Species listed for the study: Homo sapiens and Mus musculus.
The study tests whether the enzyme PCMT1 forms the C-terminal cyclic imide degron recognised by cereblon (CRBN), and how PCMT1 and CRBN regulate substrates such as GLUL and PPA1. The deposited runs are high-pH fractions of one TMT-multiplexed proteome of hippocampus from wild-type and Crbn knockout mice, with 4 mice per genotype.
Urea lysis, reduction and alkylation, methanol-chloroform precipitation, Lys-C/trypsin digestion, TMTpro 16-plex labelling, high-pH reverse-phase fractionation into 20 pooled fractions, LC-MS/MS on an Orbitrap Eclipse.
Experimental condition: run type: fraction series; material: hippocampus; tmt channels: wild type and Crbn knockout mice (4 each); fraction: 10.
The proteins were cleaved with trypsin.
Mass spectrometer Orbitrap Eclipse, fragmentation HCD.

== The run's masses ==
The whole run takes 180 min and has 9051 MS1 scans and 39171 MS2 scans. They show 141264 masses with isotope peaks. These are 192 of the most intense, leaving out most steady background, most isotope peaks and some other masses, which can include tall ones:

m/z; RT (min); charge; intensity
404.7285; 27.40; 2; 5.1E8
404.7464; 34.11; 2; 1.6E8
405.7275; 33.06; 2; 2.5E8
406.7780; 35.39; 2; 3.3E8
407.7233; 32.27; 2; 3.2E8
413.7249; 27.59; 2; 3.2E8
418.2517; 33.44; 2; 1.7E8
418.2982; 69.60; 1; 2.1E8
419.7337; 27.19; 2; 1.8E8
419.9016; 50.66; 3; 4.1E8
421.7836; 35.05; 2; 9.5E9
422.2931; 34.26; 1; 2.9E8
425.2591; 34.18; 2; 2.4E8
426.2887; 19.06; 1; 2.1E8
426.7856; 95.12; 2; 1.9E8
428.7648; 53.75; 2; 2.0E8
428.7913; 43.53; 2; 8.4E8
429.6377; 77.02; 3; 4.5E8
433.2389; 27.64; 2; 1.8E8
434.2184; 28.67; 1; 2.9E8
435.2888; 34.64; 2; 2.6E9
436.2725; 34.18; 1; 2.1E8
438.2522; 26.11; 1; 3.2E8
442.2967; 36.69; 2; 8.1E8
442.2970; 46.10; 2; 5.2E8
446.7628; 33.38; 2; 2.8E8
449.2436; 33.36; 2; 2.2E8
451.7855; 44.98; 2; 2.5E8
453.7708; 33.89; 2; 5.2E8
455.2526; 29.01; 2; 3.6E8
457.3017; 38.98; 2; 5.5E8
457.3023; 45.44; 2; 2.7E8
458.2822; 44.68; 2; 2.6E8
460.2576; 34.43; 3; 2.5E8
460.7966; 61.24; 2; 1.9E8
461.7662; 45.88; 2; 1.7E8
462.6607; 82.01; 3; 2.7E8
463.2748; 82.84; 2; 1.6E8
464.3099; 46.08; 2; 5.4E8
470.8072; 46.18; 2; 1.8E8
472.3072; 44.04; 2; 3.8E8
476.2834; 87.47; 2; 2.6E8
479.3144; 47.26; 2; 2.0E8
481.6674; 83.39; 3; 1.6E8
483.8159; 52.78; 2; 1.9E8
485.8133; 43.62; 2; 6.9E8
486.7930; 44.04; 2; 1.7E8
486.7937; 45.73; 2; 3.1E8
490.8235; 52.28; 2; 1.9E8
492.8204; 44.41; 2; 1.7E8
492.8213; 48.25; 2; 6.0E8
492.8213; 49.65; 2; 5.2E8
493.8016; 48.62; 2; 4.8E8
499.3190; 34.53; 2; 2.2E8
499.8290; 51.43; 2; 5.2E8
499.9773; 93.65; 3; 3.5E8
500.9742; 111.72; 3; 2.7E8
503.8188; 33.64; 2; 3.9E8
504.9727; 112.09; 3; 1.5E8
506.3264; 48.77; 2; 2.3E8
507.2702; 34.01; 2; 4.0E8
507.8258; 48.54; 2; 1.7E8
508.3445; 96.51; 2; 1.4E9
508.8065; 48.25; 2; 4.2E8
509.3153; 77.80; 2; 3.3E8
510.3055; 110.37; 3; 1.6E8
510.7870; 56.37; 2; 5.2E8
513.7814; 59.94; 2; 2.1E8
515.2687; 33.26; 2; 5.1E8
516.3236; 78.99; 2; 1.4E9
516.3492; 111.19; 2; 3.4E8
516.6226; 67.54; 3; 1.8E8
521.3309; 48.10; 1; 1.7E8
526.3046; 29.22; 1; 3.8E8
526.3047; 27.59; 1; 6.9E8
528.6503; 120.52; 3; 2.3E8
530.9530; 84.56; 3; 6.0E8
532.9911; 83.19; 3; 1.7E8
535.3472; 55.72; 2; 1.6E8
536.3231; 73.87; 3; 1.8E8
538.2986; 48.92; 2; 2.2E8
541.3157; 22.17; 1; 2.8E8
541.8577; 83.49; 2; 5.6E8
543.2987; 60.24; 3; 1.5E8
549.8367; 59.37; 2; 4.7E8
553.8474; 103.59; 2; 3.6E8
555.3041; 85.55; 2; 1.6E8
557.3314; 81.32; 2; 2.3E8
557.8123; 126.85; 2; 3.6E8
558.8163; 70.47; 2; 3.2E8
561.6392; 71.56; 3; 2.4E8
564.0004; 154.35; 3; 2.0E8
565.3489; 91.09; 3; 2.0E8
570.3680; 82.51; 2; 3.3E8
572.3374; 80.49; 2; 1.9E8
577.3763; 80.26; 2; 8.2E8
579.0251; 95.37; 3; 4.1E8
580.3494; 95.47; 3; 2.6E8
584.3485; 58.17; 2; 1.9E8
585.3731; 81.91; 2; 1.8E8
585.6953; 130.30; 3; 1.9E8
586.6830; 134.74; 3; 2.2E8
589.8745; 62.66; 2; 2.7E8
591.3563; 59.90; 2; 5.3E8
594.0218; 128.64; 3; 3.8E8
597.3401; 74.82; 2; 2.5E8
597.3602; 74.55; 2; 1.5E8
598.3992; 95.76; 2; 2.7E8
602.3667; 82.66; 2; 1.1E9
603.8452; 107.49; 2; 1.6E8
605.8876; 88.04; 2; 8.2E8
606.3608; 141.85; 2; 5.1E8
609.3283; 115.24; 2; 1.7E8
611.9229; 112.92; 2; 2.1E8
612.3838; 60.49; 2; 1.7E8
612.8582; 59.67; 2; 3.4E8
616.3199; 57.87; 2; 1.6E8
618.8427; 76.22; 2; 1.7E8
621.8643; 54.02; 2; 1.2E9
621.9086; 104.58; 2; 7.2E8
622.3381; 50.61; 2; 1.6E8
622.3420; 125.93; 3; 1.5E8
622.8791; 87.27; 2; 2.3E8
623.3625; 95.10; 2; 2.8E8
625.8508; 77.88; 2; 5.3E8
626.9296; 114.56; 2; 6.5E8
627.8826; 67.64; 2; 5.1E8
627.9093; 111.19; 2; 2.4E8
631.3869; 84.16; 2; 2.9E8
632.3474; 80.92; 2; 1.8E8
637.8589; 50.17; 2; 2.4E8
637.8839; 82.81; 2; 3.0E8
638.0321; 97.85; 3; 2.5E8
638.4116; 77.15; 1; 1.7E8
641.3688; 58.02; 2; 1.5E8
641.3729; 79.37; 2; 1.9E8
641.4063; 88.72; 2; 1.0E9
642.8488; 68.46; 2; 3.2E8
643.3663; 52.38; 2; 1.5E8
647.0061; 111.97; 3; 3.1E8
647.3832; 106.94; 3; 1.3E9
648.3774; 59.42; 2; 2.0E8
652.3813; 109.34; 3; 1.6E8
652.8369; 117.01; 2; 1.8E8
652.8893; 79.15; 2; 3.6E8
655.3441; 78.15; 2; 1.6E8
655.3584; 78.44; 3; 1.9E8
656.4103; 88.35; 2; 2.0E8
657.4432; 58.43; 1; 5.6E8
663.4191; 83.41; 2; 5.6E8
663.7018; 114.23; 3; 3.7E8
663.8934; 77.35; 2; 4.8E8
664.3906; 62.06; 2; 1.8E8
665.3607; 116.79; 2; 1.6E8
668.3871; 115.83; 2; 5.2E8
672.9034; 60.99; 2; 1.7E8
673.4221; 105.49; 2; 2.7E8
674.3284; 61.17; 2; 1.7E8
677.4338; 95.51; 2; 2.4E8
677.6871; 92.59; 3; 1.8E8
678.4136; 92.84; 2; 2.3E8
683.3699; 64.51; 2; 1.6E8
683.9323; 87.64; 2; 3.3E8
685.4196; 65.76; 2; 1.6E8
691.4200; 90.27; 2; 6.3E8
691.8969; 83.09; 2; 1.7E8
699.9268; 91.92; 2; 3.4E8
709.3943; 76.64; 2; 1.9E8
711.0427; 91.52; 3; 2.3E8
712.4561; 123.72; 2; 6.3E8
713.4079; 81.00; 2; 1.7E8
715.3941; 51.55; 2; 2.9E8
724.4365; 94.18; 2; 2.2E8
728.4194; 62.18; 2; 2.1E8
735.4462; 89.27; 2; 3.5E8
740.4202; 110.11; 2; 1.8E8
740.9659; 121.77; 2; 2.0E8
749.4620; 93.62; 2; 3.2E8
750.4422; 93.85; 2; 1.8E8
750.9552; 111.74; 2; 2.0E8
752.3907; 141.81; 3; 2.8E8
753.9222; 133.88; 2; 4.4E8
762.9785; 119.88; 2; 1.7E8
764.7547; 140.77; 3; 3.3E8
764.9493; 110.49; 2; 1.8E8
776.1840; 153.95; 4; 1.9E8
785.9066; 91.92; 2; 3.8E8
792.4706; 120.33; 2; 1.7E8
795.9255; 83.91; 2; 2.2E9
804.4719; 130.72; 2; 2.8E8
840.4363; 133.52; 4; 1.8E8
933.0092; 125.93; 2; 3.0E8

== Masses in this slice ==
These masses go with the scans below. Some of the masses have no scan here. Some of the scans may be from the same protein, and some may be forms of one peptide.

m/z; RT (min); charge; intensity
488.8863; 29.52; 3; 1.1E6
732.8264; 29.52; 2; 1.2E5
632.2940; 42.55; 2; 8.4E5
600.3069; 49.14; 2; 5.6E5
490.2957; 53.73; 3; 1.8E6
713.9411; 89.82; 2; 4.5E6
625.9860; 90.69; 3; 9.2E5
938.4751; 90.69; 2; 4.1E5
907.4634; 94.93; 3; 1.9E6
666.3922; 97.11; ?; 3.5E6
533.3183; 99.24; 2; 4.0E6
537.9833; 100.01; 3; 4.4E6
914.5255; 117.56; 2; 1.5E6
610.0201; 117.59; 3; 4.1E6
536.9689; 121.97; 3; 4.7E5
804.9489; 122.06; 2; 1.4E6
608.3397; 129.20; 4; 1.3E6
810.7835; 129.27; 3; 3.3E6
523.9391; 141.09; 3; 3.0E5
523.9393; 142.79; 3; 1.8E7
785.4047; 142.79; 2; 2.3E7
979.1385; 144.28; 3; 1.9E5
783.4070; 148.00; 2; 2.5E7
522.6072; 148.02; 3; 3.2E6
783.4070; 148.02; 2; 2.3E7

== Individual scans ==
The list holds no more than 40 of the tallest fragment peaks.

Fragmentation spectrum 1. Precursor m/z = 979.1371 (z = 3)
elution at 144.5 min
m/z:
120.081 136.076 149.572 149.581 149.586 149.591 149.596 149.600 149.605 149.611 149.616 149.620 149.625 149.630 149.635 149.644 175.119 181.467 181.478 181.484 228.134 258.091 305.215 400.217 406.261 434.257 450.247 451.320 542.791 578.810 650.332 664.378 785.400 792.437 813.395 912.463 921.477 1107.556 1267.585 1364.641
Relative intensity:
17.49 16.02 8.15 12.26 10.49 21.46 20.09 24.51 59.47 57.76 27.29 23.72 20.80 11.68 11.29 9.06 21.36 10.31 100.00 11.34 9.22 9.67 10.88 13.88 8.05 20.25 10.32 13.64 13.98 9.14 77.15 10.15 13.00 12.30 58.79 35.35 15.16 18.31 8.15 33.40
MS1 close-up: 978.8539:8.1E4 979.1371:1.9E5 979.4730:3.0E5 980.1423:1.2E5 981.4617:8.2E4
Top hit: [TMTpro]-ETDYVLNNGFNPC[Carbamidomethyl]WEQTLQFR
How sure: confident
Close rivals: none
From: 1-phosphatidylinositol 4,5-bisphosphate phosphodiesterase delta-3 (Plcd3, Q8K2J0)
Peak identities:
immonium F: 120.081
immonium Y: 136.076
y1: 175.119
int(LN): 228.134
int(PC[Carbamidomethyl]): 258.091
whole tag: 305.215
a1: 406.261
b1: 434.257
y3: 450.247
b3: 650.332
y5: 664.378
a4: 785.400
y6: 792.437
b4: 813.395
b5: 912.463
y7: 921.477
y8: 1107.556
y9: 1267.585
y10: 1364.641

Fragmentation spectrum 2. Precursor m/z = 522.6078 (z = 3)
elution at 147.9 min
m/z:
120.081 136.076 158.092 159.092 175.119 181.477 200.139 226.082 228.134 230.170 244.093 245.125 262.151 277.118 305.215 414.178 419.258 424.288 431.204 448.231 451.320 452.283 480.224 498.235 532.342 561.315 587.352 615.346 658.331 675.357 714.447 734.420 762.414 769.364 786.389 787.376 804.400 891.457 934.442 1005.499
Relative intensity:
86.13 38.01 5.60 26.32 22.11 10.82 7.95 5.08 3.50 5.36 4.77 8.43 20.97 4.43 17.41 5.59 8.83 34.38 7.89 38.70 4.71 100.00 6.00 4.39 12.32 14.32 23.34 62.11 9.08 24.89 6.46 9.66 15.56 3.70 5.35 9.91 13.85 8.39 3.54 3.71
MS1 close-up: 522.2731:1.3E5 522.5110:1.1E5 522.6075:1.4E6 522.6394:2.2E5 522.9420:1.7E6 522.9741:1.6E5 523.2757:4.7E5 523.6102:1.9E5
Top hit: [TMTpro]-FYFENLWSR
How sure: confident
Close rivals: none
From: Calcium/calmodulin-dependent protein kinase type II subunit alpha (Camk2a, P11798)
Peak identities:
immonium F: 120.081
immonium Y: 136.076
y1-NH3: 158.092
immonium W: 159.092
y1: 175.119
int(NL-CO): 200.139
int(EN-H2O): 226.082
int(NL): 228.134
int(EN): 244.093
y2-NH3: 245.125
y2: 262.151
int(FE): 277.118
whole tag: 305.215
a1: 424.288
y3-NH3: 431.204
y3: 448.231
b1: 452.283
y4: 561.315
a2: 587.352
b2: 615.346
y5-NH3: 658.331
y5: 675.357
a3: 734.420
b3: 762.414
y6-H2O: 786.389
y6-NH3: 787.376
y6: 804.400
b4: 891.457
y7-NH3: 934.442
b5: 1005.499

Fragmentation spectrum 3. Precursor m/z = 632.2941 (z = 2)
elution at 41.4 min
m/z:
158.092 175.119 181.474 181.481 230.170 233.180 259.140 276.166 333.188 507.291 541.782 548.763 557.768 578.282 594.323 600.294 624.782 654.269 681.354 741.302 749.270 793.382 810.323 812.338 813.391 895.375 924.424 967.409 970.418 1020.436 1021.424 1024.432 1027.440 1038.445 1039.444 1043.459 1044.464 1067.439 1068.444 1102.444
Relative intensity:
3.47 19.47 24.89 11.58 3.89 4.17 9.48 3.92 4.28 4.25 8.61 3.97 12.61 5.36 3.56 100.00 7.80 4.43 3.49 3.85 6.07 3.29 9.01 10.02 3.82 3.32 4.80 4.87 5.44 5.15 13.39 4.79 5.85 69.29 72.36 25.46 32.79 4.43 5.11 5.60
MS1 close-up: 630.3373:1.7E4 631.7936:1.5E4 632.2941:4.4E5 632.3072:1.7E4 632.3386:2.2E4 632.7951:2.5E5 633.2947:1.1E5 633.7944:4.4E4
Top hit: [TMTpro]-M[Oxidation]ASSC[Carbamidomethyl]MTR
How sure: possible
Close rivals: [TMTpro]-MASSC[Carbamidomethyl]M[Oxidation]TR (unlikely)
From: Protein NDRG2 (Ndrg2, Q9QYG0)
Peak identities for the leading candidate:
y1-NH3: 158.092
y1: 175.119
y2-NH3: 259.140
y2: 276.166
p-CH4SO(2+): 600.294
y5: 654.269
y6: 741.302
b5-CH4SO: 793.382
y7: 812.338
b6-CH4SO: 924.424
b6-H2O: 970.418

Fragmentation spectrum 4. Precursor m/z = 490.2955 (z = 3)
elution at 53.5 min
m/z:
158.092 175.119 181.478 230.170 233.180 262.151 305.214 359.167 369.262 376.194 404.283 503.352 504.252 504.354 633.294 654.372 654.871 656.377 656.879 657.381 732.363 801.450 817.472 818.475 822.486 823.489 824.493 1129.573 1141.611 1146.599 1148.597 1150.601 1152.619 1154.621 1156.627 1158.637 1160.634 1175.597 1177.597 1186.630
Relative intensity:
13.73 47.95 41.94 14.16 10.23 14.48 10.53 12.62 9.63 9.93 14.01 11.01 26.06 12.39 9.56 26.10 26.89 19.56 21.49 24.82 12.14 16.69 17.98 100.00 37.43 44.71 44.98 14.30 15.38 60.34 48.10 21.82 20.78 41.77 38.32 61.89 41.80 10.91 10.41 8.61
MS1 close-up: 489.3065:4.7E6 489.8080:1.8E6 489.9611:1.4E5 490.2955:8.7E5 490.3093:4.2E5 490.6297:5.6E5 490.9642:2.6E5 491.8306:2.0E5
Top hit: [TMTpro]-K[TMTpro]VEQNSR
How sure: probable
Close rivals: none
From: Actin nucleation-promoting factor WASL (Wasl, Q91YD9)
Peak identities:
y1-NH3: 158.092
y1: 175.119
y2: 262.151
whole tag: 305.214
y3-NH3: 359.167
b1(2+): 369.262
y3: 376.194
y4: 504.252
y5: 633.294
y6: 732.363

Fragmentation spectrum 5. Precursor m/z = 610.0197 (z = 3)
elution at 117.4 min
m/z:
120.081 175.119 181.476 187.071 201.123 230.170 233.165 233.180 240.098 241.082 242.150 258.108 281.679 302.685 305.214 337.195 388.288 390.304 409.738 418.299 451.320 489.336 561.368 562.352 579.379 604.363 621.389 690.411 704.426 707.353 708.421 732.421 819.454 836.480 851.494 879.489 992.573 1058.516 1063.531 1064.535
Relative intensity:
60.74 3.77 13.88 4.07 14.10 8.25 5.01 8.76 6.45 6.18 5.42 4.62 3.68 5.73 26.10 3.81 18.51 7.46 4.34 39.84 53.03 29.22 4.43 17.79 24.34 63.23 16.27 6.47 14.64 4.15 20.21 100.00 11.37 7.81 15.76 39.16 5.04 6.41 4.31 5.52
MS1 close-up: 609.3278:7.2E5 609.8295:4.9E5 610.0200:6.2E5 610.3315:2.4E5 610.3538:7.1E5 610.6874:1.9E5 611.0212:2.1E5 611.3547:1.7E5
Top hit: [TMTpro]-LADQFLQEQK[TMTpro]
How sure: confident
Close rivals: none
From: Protein GOLM2 (Golm2, Q6P2L7)
Peak identities:
immonium F: 120.081
int(AD): 187.071
int(QE-H2O): 240.098
int(LQ): 242.150
int(QE): 258.108
y2-NH3(2+): 281.679
whole tag: 305.214
a1: 390.304
y4-H2O(2+): 409.738
b1: 418.299
y1: 451.320
b2: 489.336
y2-H2O: 561.368
y2-NH3: 562.352
y2: 579.379
b3: 604.363
y3-H2O: 690.411
a4: 704.426
y3: 708.421
b4: 732.421
y4-NH3: 819.454
y4: 836.480
a5: 851.494
b5: 879.489
b6: 992.573

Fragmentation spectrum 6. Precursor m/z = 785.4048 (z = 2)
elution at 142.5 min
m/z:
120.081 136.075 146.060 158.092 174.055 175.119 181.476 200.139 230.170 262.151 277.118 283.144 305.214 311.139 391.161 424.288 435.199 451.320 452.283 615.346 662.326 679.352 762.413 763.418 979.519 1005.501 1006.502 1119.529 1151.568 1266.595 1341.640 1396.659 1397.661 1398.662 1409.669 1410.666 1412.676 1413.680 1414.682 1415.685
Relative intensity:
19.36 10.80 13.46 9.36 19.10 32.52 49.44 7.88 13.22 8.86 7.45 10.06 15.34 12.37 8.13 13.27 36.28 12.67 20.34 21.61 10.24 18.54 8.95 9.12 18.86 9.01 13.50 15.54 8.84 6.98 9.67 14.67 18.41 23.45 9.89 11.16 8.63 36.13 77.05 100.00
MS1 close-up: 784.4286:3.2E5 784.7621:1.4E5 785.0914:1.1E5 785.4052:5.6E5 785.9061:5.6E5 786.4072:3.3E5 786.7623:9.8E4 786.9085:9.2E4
Against scan 2, the neutral mass is about 3.99 Da heavier. Shared peaks include scan 2's b1, b2, b3, b5, y1 and y2. Moved by the same mass: scan 2's y5 to 679.352.
Top hit: [TMTpro]-FYFENLW[Trp->Kynurenin]SR
How sure: probable
Close rivals: none
From: Calcium/calmodulin-dependent protein kinase type II subunit alpha (Camk2a, P11798)
Peak identities:
immonium F: 120.081
immonium Y: 136.075
y1-NH3: 158.092
y1: 175.119
y2: 262.151
whole tag: 305.214
int(FEN): 391.161
a1: 424.288
y3-NH3: 435.199
b1: 452.283
b2: 615.346
y5-NH3: 662.326
y5: 679.352
b3: 762.413
b5: 1005.501

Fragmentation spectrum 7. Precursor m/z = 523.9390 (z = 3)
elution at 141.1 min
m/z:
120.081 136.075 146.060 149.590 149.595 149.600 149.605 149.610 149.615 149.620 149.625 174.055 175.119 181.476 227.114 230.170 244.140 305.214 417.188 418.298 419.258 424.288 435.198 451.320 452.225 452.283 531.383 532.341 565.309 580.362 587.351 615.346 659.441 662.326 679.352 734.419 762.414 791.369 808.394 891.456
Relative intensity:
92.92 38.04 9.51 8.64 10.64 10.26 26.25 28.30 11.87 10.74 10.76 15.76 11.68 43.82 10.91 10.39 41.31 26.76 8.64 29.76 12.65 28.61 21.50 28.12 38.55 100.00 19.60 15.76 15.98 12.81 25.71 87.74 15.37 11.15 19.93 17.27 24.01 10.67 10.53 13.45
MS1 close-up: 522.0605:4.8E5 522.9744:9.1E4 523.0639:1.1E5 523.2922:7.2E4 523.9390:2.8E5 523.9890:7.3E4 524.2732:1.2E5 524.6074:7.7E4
Same neutral mass as scan 6, at another charge. Recurring here: that scan's b1, b2, b3, y1 and y5.
Top hit: [TMTpro]-FYFENLW[Trp->Kynurenin]SR
How sure: probable
Close rivals: none
From: Calcium/calmodulin-dependent protein kinase type II subunit alpha (Camk2a, P11798)
Peak identities:
immonium F: 120.081
immonium Y: 136.075
y1: 175.119
y2-H2O: 244.140
whole tag: 305.214
a1: 424.288
y3-NH3: 435.198
y3: 452.225
b1: 452.283
y4: 565.309
a2: 587.351
b2: 615.346
y5-NH3: 662.326
y5: 679.352
a3: 734.419
b3: 762.414
y6-NH3: 791.369
y6: 808.394
b4: 891.456

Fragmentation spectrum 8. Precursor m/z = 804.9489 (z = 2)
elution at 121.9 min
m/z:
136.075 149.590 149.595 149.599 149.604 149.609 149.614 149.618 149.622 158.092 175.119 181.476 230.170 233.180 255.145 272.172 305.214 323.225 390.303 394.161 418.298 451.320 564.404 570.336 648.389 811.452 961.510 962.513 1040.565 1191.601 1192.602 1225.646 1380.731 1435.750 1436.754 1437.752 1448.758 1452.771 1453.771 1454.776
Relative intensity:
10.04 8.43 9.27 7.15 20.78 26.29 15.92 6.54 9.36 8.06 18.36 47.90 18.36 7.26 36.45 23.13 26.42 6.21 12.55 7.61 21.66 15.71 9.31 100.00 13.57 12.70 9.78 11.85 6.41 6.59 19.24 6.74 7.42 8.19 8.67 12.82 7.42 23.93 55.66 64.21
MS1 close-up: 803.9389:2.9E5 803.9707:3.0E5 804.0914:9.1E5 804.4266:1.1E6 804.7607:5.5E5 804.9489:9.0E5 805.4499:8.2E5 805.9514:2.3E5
Top hit: [TMTpro]-ITQ[Deamidated]YLDAGGIPR
How sure: confident
Close rivals: none
From: Calcium/calmodulin-dependent protein kinase type II subunit alpha (Camk2a, P11798)
Peak identities:
immonium Y: 136.075
y1-NH3: 158.092
y1: 175.119
y2-NH3: 255.145
y2: 272.172
whole tag: 305.214
a1: 390.303
int(TQ[Deamidated]Y): 394.161
b1: 418.298
y6: 570.336
b3: 648.389
b4: 811.452
y9: 961.510
y9 iso1: 962.513
y11: 1191.601

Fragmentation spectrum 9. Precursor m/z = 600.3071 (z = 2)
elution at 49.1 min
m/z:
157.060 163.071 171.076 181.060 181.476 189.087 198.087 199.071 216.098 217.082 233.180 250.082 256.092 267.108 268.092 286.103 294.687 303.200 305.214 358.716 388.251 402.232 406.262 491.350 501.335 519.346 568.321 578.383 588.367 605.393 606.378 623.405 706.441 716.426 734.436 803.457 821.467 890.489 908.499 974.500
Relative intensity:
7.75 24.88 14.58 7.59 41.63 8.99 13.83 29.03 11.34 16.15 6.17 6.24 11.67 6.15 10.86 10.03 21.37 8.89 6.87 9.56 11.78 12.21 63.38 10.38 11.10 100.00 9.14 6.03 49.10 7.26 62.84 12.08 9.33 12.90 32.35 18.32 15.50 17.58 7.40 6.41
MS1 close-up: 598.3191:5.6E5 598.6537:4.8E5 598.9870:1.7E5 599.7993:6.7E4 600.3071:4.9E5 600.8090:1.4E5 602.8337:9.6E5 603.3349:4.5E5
Top hit: [TMTpro]-TLSQSSESG
How sure: confident
Close rivals: none
From: Protein NDRG2 (Ndrg2, Q9QYG0)
Peak identities:
y2: 163.071
int(SE-CO): 189.087
int(SQ-H2O): 198.087
int(SE-H2O): 199.071
int(SQ): 216.098
int(SE): 217.082
whole tag: 305.214
b1: 406.262
a2: 491.350
b2-H2O: 501.335
b2: 519.346
a3: 578.383
b3-H2O: 588.367
b3: 606.378
a4: 706.441
b4-H2O: 716.426
b4: 734.436
b5-H2O: 803.457
b5: 821.467
b6-H2O: 890.489
b6: 908.499

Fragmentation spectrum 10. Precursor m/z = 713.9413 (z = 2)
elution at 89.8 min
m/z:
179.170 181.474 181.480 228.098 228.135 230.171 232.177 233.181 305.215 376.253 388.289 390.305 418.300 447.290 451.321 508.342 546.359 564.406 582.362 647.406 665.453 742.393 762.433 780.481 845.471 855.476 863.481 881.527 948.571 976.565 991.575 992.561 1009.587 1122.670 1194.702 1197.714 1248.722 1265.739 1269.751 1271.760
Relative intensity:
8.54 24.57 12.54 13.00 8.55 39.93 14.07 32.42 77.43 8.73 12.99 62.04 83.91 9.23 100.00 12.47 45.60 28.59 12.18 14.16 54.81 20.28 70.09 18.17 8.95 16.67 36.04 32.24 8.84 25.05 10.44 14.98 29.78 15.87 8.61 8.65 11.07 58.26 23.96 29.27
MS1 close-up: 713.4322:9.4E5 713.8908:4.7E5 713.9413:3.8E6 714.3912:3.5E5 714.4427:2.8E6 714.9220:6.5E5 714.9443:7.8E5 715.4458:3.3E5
Top hit: [TMTpro]-IQTDTLK[TMTpro]
How sure: confident
Close rivals: none
From: Protein GOLM2 (Golm2, Q6P2L7)
Peak identities:
whole tag: 305.215
a1: 390.305
b1: 418.300
y1: 451.321
b2: 546.359
y2: 564.406
b3: 647.406
y3: 665.453
b4: 762.433
y4: 780.481
b5-H2O: 845.471
b5: 863.481
y5: 881.527
a6: 948.571
b6: 976.565
y6-H2O: 991.575
y6-NH3: 992.561
y6: 1009.587

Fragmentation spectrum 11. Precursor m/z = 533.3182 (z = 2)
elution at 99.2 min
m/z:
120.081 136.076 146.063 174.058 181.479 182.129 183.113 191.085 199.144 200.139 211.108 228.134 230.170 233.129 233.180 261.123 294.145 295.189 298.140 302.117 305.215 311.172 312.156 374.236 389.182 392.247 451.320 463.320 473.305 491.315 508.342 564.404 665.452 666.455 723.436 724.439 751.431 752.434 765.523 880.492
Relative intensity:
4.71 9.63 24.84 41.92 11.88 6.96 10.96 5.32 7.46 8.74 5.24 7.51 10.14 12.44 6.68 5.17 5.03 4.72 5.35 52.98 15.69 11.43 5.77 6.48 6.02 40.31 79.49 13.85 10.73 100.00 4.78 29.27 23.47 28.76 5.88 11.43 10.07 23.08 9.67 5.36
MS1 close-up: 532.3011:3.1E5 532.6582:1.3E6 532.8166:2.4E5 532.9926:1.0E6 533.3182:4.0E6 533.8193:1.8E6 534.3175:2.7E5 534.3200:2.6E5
Top hit: [Acetyl]-MGVATIK[TMTpro]
How sure: possible
Close rivals: none
From: Vomeronasal type-1 receptor (Vmn1r69, Q8VIC1), if the peptide is right
Peak identities:
a1: 146.063
b1: 174.058
int(GVA): 228.134
whole tag: 305.215
y1: 451.320
y2: 564.404
y3: 665.452

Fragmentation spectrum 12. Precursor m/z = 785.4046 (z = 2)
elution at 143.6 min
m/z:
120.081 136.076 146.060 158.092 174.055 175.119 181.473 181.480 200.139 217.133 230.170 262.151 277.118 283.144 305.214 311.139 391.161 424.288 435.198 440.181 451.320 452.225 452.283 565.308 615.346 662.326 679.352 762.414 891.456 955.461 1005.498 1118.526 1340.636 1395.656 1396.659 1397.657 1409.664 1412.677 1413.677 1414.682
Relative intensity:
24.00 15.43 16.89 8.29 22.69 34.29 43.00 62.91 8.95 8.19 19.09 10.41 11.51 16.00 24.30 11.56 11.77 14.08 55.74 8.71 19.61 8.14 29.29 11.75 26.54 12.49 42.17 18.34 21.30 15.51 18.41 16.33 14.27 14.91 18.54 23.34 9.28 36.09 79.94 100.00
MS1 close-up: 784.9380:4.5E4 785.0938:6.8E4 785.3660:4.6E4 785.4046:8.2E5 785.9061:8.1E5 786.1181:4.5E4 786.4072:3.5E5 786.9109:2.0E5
The same precursor as scan 6. Recurring here: scan 6's b1, b2, b3, b5, y1, y2 and y5.
Top hit: [TMTpro]-FYFENLW[Trp->Kynurenin]SR
How sure: probable
Close rivals: none
From: Calcium/calmodulin-dependent protein kinase type II subunit alpha (Camk2a, P11798)
Peak identities:
immonium F: 120.081
immonium Y: 136.076
y1-NH3: 158.092
y1: 175.119
y2: 262.151
whole tag: 305.214
int(FEN): 391.161
a1: 424.288
y3-NH3: 435.198
int(YFE): 440.181
y3: 452.225
b1: 452.283
y4: 565.308
b2: 615.346
y5-NH3: 662.326
y5: 679.352
b3: 762.414
b4: 891.456
y7: 955.461
b5: 1005.498
y8: 1118.526

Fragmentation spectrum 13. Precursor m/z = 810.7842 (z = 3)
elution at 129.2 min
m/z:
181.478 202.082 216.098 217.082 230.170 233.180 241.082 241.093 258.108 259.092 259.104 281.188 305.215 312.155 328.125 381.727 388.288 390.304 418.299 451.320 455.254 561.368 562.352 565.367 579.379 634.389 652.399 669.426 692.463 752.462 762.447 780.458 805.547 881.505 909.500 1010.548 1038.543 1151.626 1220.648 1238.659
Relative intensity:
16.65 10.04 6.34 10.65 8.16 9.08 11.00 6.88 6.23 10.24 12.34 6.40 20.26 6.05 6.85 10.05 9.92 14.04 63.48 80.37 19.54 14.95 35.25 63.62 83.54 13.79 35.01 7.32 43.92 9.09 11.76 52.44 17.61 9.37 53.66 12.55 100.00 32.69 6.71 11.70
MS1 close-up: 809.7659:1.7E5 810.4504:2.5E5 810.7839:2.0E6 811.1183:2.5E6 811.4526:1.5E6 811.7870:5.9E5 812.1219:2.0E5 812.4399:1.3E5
Top hit: [TMTpro]-LFSQEELSGNSELIQK[TMTpro]
How sure: confident
Close rivals: none
From: Protein NDRG2 (Ndrg2, Q9QYG0)
Peak identities:
int(NS): 202.082
int(SQ): 216.098
int(SE): 217.082
int(EE-H2O): 241.082
int(SGN-H2O): 241.093
int(QE): 258.108
int(EE): 259.092
int(SGN): 259.104
whole tag: 305.215
a1: 390.304
b1: 418.299
y1: 451.320
y2-H2O: 561.368
y2-NH3: 562.352
b2: 565.367
y2: 579.379
b3-H2O: 634.389
b3: 652.399
y3: 692.463
a4: 752.462
b4-H2O: 762.447
b4: 780.458
y4: 805.547
a5: 881.505
b5: 909.500
a6: 1010.548
b6: 1038.543
b7: 1151.626
b8-H2O: 1220.648
b8: 1238.659

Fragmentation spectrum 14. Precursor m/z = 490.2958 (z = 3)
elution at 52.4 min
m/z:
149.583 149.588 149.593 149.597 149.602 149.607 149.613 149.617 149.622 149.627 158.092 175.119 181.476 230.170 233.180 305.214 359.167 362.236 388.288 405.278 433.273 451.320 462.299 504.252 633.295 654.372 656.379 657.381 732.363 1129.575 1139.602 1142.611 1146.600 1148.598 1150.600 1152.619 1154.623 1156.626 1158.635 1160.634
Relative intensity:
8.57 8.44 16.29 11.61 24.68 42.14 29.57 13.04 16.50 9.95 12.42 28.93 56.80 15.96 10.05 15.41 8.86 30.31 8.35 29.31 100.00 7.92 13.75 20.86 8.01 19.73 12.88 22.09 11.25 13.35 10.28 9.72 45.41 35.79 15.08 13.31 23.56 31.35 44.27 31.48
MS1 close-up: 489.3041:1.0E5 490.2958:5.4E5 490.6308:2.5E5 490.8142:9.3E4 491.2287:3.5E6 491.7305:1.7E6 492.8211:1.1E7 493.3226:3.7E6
Same precursor as scan 4. The peaks in common include scan 4's y1, y4, y5 and y6.
Top hit: [TMTpro]-K[TMTpro]VEQNSR
How sure: probable
Close rivals: none
From: Actin nucleation-promoting factor WASL (Wasl, Q91YD9)
Peak identities:
y1-NH3: 158.092
y1: 175.119
whole tag: 305.214
y3-NH3: 359.167
y4: 504.252
y5: 633.295
y6: 732.363

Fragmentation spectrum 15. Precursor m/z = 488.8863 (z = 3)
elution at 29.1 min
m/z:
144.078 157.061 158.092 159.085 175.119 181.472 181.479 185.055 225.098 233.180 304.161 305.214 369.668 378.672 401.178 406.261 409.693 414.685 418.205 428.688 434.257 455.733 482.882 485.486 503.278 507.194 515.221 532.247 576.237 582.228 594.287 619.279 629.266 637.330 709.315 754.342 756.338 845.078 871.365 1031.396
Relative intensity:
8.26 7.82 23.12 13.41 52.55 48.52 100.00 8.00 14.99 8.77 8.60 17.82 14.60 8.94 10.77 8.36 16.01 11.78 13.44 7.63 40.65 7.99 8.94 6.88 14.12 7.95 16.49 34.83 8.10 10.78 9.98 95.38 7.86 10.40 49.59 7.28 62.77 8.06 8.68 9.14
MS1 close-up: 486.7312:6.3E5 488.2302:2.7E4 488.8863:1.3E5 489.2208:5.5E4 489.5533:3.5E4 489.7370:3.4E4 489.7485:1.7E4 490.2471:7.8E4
Top hit: [TMTpro]-EC[Carbamidomethyl]DHSNNER
How sure: confident
Close rivals: none
From: 1-phosphatidylinositol 4,5-bisphosphate phosphodiesterase delta-3 (Plcd3, Q8K2J0)
Peak identities:
y1-NH3: 158.092
y1: 175.119
int(HS): 225.098
y2: 304.161
whole tag: 305.214
y6-H2O(2+): 369.668
y6(2+): 378.672
y3-NH3: 401.178
a1: 406.261
b4-H2O(2+): 414.685
y3: 418.205
b1: 434.257
p-H2O(3+): 482.882
y8-H2O(2+): 507.194
y4-NH3: 515.221
y4: 532.247
b2: 594.287
y5: 619.279
b3: 709.315
y6: 756.338
y7: 871.365
y8: 1031.396

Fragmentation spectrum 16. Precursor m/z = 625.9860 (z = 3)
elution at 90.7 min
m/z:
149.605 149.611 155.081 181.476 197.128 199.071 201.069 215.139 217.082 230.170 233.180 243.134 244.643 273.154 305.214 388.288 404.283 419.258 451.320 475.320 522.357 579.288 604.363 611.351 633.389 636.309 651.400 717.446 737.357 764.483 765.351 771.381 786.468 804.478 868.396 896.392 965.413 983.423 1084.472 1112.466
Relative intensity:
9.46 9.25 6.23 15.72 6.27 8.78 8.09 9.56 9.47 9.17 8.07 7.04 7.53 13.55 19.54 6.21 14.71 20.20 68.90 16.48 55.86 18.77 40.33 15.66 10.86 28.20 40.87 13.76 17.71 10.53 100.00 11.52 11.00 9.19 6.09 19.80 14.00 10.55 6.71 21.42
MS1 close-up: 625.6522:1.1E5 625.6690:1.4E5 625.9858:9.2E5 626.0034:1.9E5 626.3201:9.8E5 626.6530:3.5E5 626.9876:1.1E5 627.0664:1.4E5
Top hit: [TMTpro]-NC[Carbamidomethyl]GEMSEIEAK[TMTpro]
How sure: confident
Close rivals: none
From: Talin-2 (Tln2, Q71LX4)
Peak identities:
int(SE-H2O): 199.071
int(EI-CO): 215.139
int(SE): 217.082
int(EI): 243.134
whole tag: 305.214
b1: 419.258
y1: 451.320
y2: 522.357
b2: 579.288
y3-H2O: 633.389
b3: 636.309
y3: 651.400
a4: 737.357
y4: 764.483
b4: 765.351
a5: 868.396
b5: 896.392
b6-H2O: 965.413
b6: 983.423
a7: 1084.472
b7: 1112.466
Probably mixed in: [TMTpro]-VAELSATQC[Carbamidomethyl]C[Carbamidomethyl]K[TMTpro] (3+), giving b2 475.320, b3 604.363, y2 611.351, b4 717.446, y3 771.381, b5 804.478

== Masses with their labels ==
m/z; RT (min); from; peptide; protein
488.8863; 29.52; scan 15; [TMTpro]-EC[Carbamidomethyl]DHSNNER; Plcd3
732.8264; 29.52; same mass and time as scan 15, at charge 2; [TMTpro]-EC[Carbamidomethyl]DHSNNER; Plcd3
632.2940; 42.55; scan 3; [TMTpro]-M[Oxidation]ASSC[Carbamidomethyl]MTR (site uncertain); Ndrg2
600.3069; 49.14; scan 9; [TMTpro]-TLSQSSESG; Ndrg2
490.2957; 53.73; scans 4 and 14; [TMTpro]-K[TMTpro]VEQNSR; Wasl
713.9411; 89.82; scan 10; [TMTpro]-IQTDTLK[TMTpro]; Golm2
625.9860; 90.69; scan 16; [TMTpro]-NC[Carbamidomethyl]GEMSEIEAK[TMTpro]; Tln2
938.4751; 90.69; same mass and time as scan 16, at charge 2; [TMTpro]-NC[Carbamidomethyl]GEMSEIEAK[TMTpro]; Tln2
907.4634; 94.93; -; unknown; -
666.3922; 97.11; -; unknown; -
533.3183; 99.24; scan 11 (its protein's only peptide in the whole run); [Acetyl]-MGVATIK[TMTpro] (uncertain); Vmn1r69, if the peptide is right (rests on one peptide)
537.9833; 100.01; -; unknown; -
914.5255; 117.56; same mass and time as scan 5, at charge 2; [TMTpro]-LADQFLQEQK[TMTpro]; Golm2
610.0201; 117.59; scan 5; [TMTpro]-LADQFLQEQK[TMTpro]; Golm2
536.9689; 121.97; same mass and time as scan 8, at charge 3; [TMTpro]-ITQ[Deamidated]YLDAGGIPR; Camk2a
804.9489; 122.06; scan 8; [TMTpro]-ITQ[Deamidated]YLDAGGIPR; Camk2a
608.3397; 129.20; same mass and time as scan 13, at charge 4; [TMTpro]-LFSQEELSGNSELIQK[TMTpro]; Ndrg2
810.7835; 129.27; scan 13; [TMTpro]-LFSQEELSGNSELIQK[TMTpro]; Ndrg2
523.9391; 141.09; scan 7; [TMTpro]-FYFENLW[Trp->Kynurenin]SR; Camk2a
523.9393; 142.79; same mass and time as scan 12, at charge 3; [TMTpro]-FYFENLW[Trp->Kynurenin]SR; Camk2a
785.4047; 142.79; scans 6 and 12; [TMTpro]-FYFENLW[Trp->Kynurenin]SR; Camk2a
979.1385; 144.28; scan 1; [TMTpro]-ETDYVLNNGFNPC[Carbamidomethyl]WEQTLQFR; Plcd3
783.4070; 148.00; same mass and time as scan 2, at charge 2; [TMTpro]-FYFENLWSR; Camk2a
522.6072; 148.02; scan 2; [TMTpro]-FYFENLWSR; Camk2a
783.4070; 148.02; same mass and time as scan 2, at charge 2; [TMTpro]-FYFENLWSR; Camk2a

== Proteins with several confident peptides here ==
- Scans 1 and 15: 2 peptides of 1-phosphatidylinositol 4,5-bisphosphate phosphodiesterase delta-3 (Plcd3, Q8K2J0). These scans cover residues 225-233 and 699-719 of its 785 residues.
- Scans 2, 6, 7, 8 and 12: 2 peptides of Calcium/calmodulin-dependent protein kinase type II subunit alpha (Camk2a, P11798). These scans cover residues 397-405 and 434-445 of its 478 residues.
- Scans 3, 9 and 13: 3 peptides of Protein NDRG2 (Ndrg2, Q9QYG0). These scans cover residues 201-216, 317-324 and 348-356 of its 371 residues.
- Scans 5 and 10: 2 peptides of Protein GOLM2 (Golm2, Q6P2L7). These scans cover residues 183-192 and 335-341 of its 435 residues.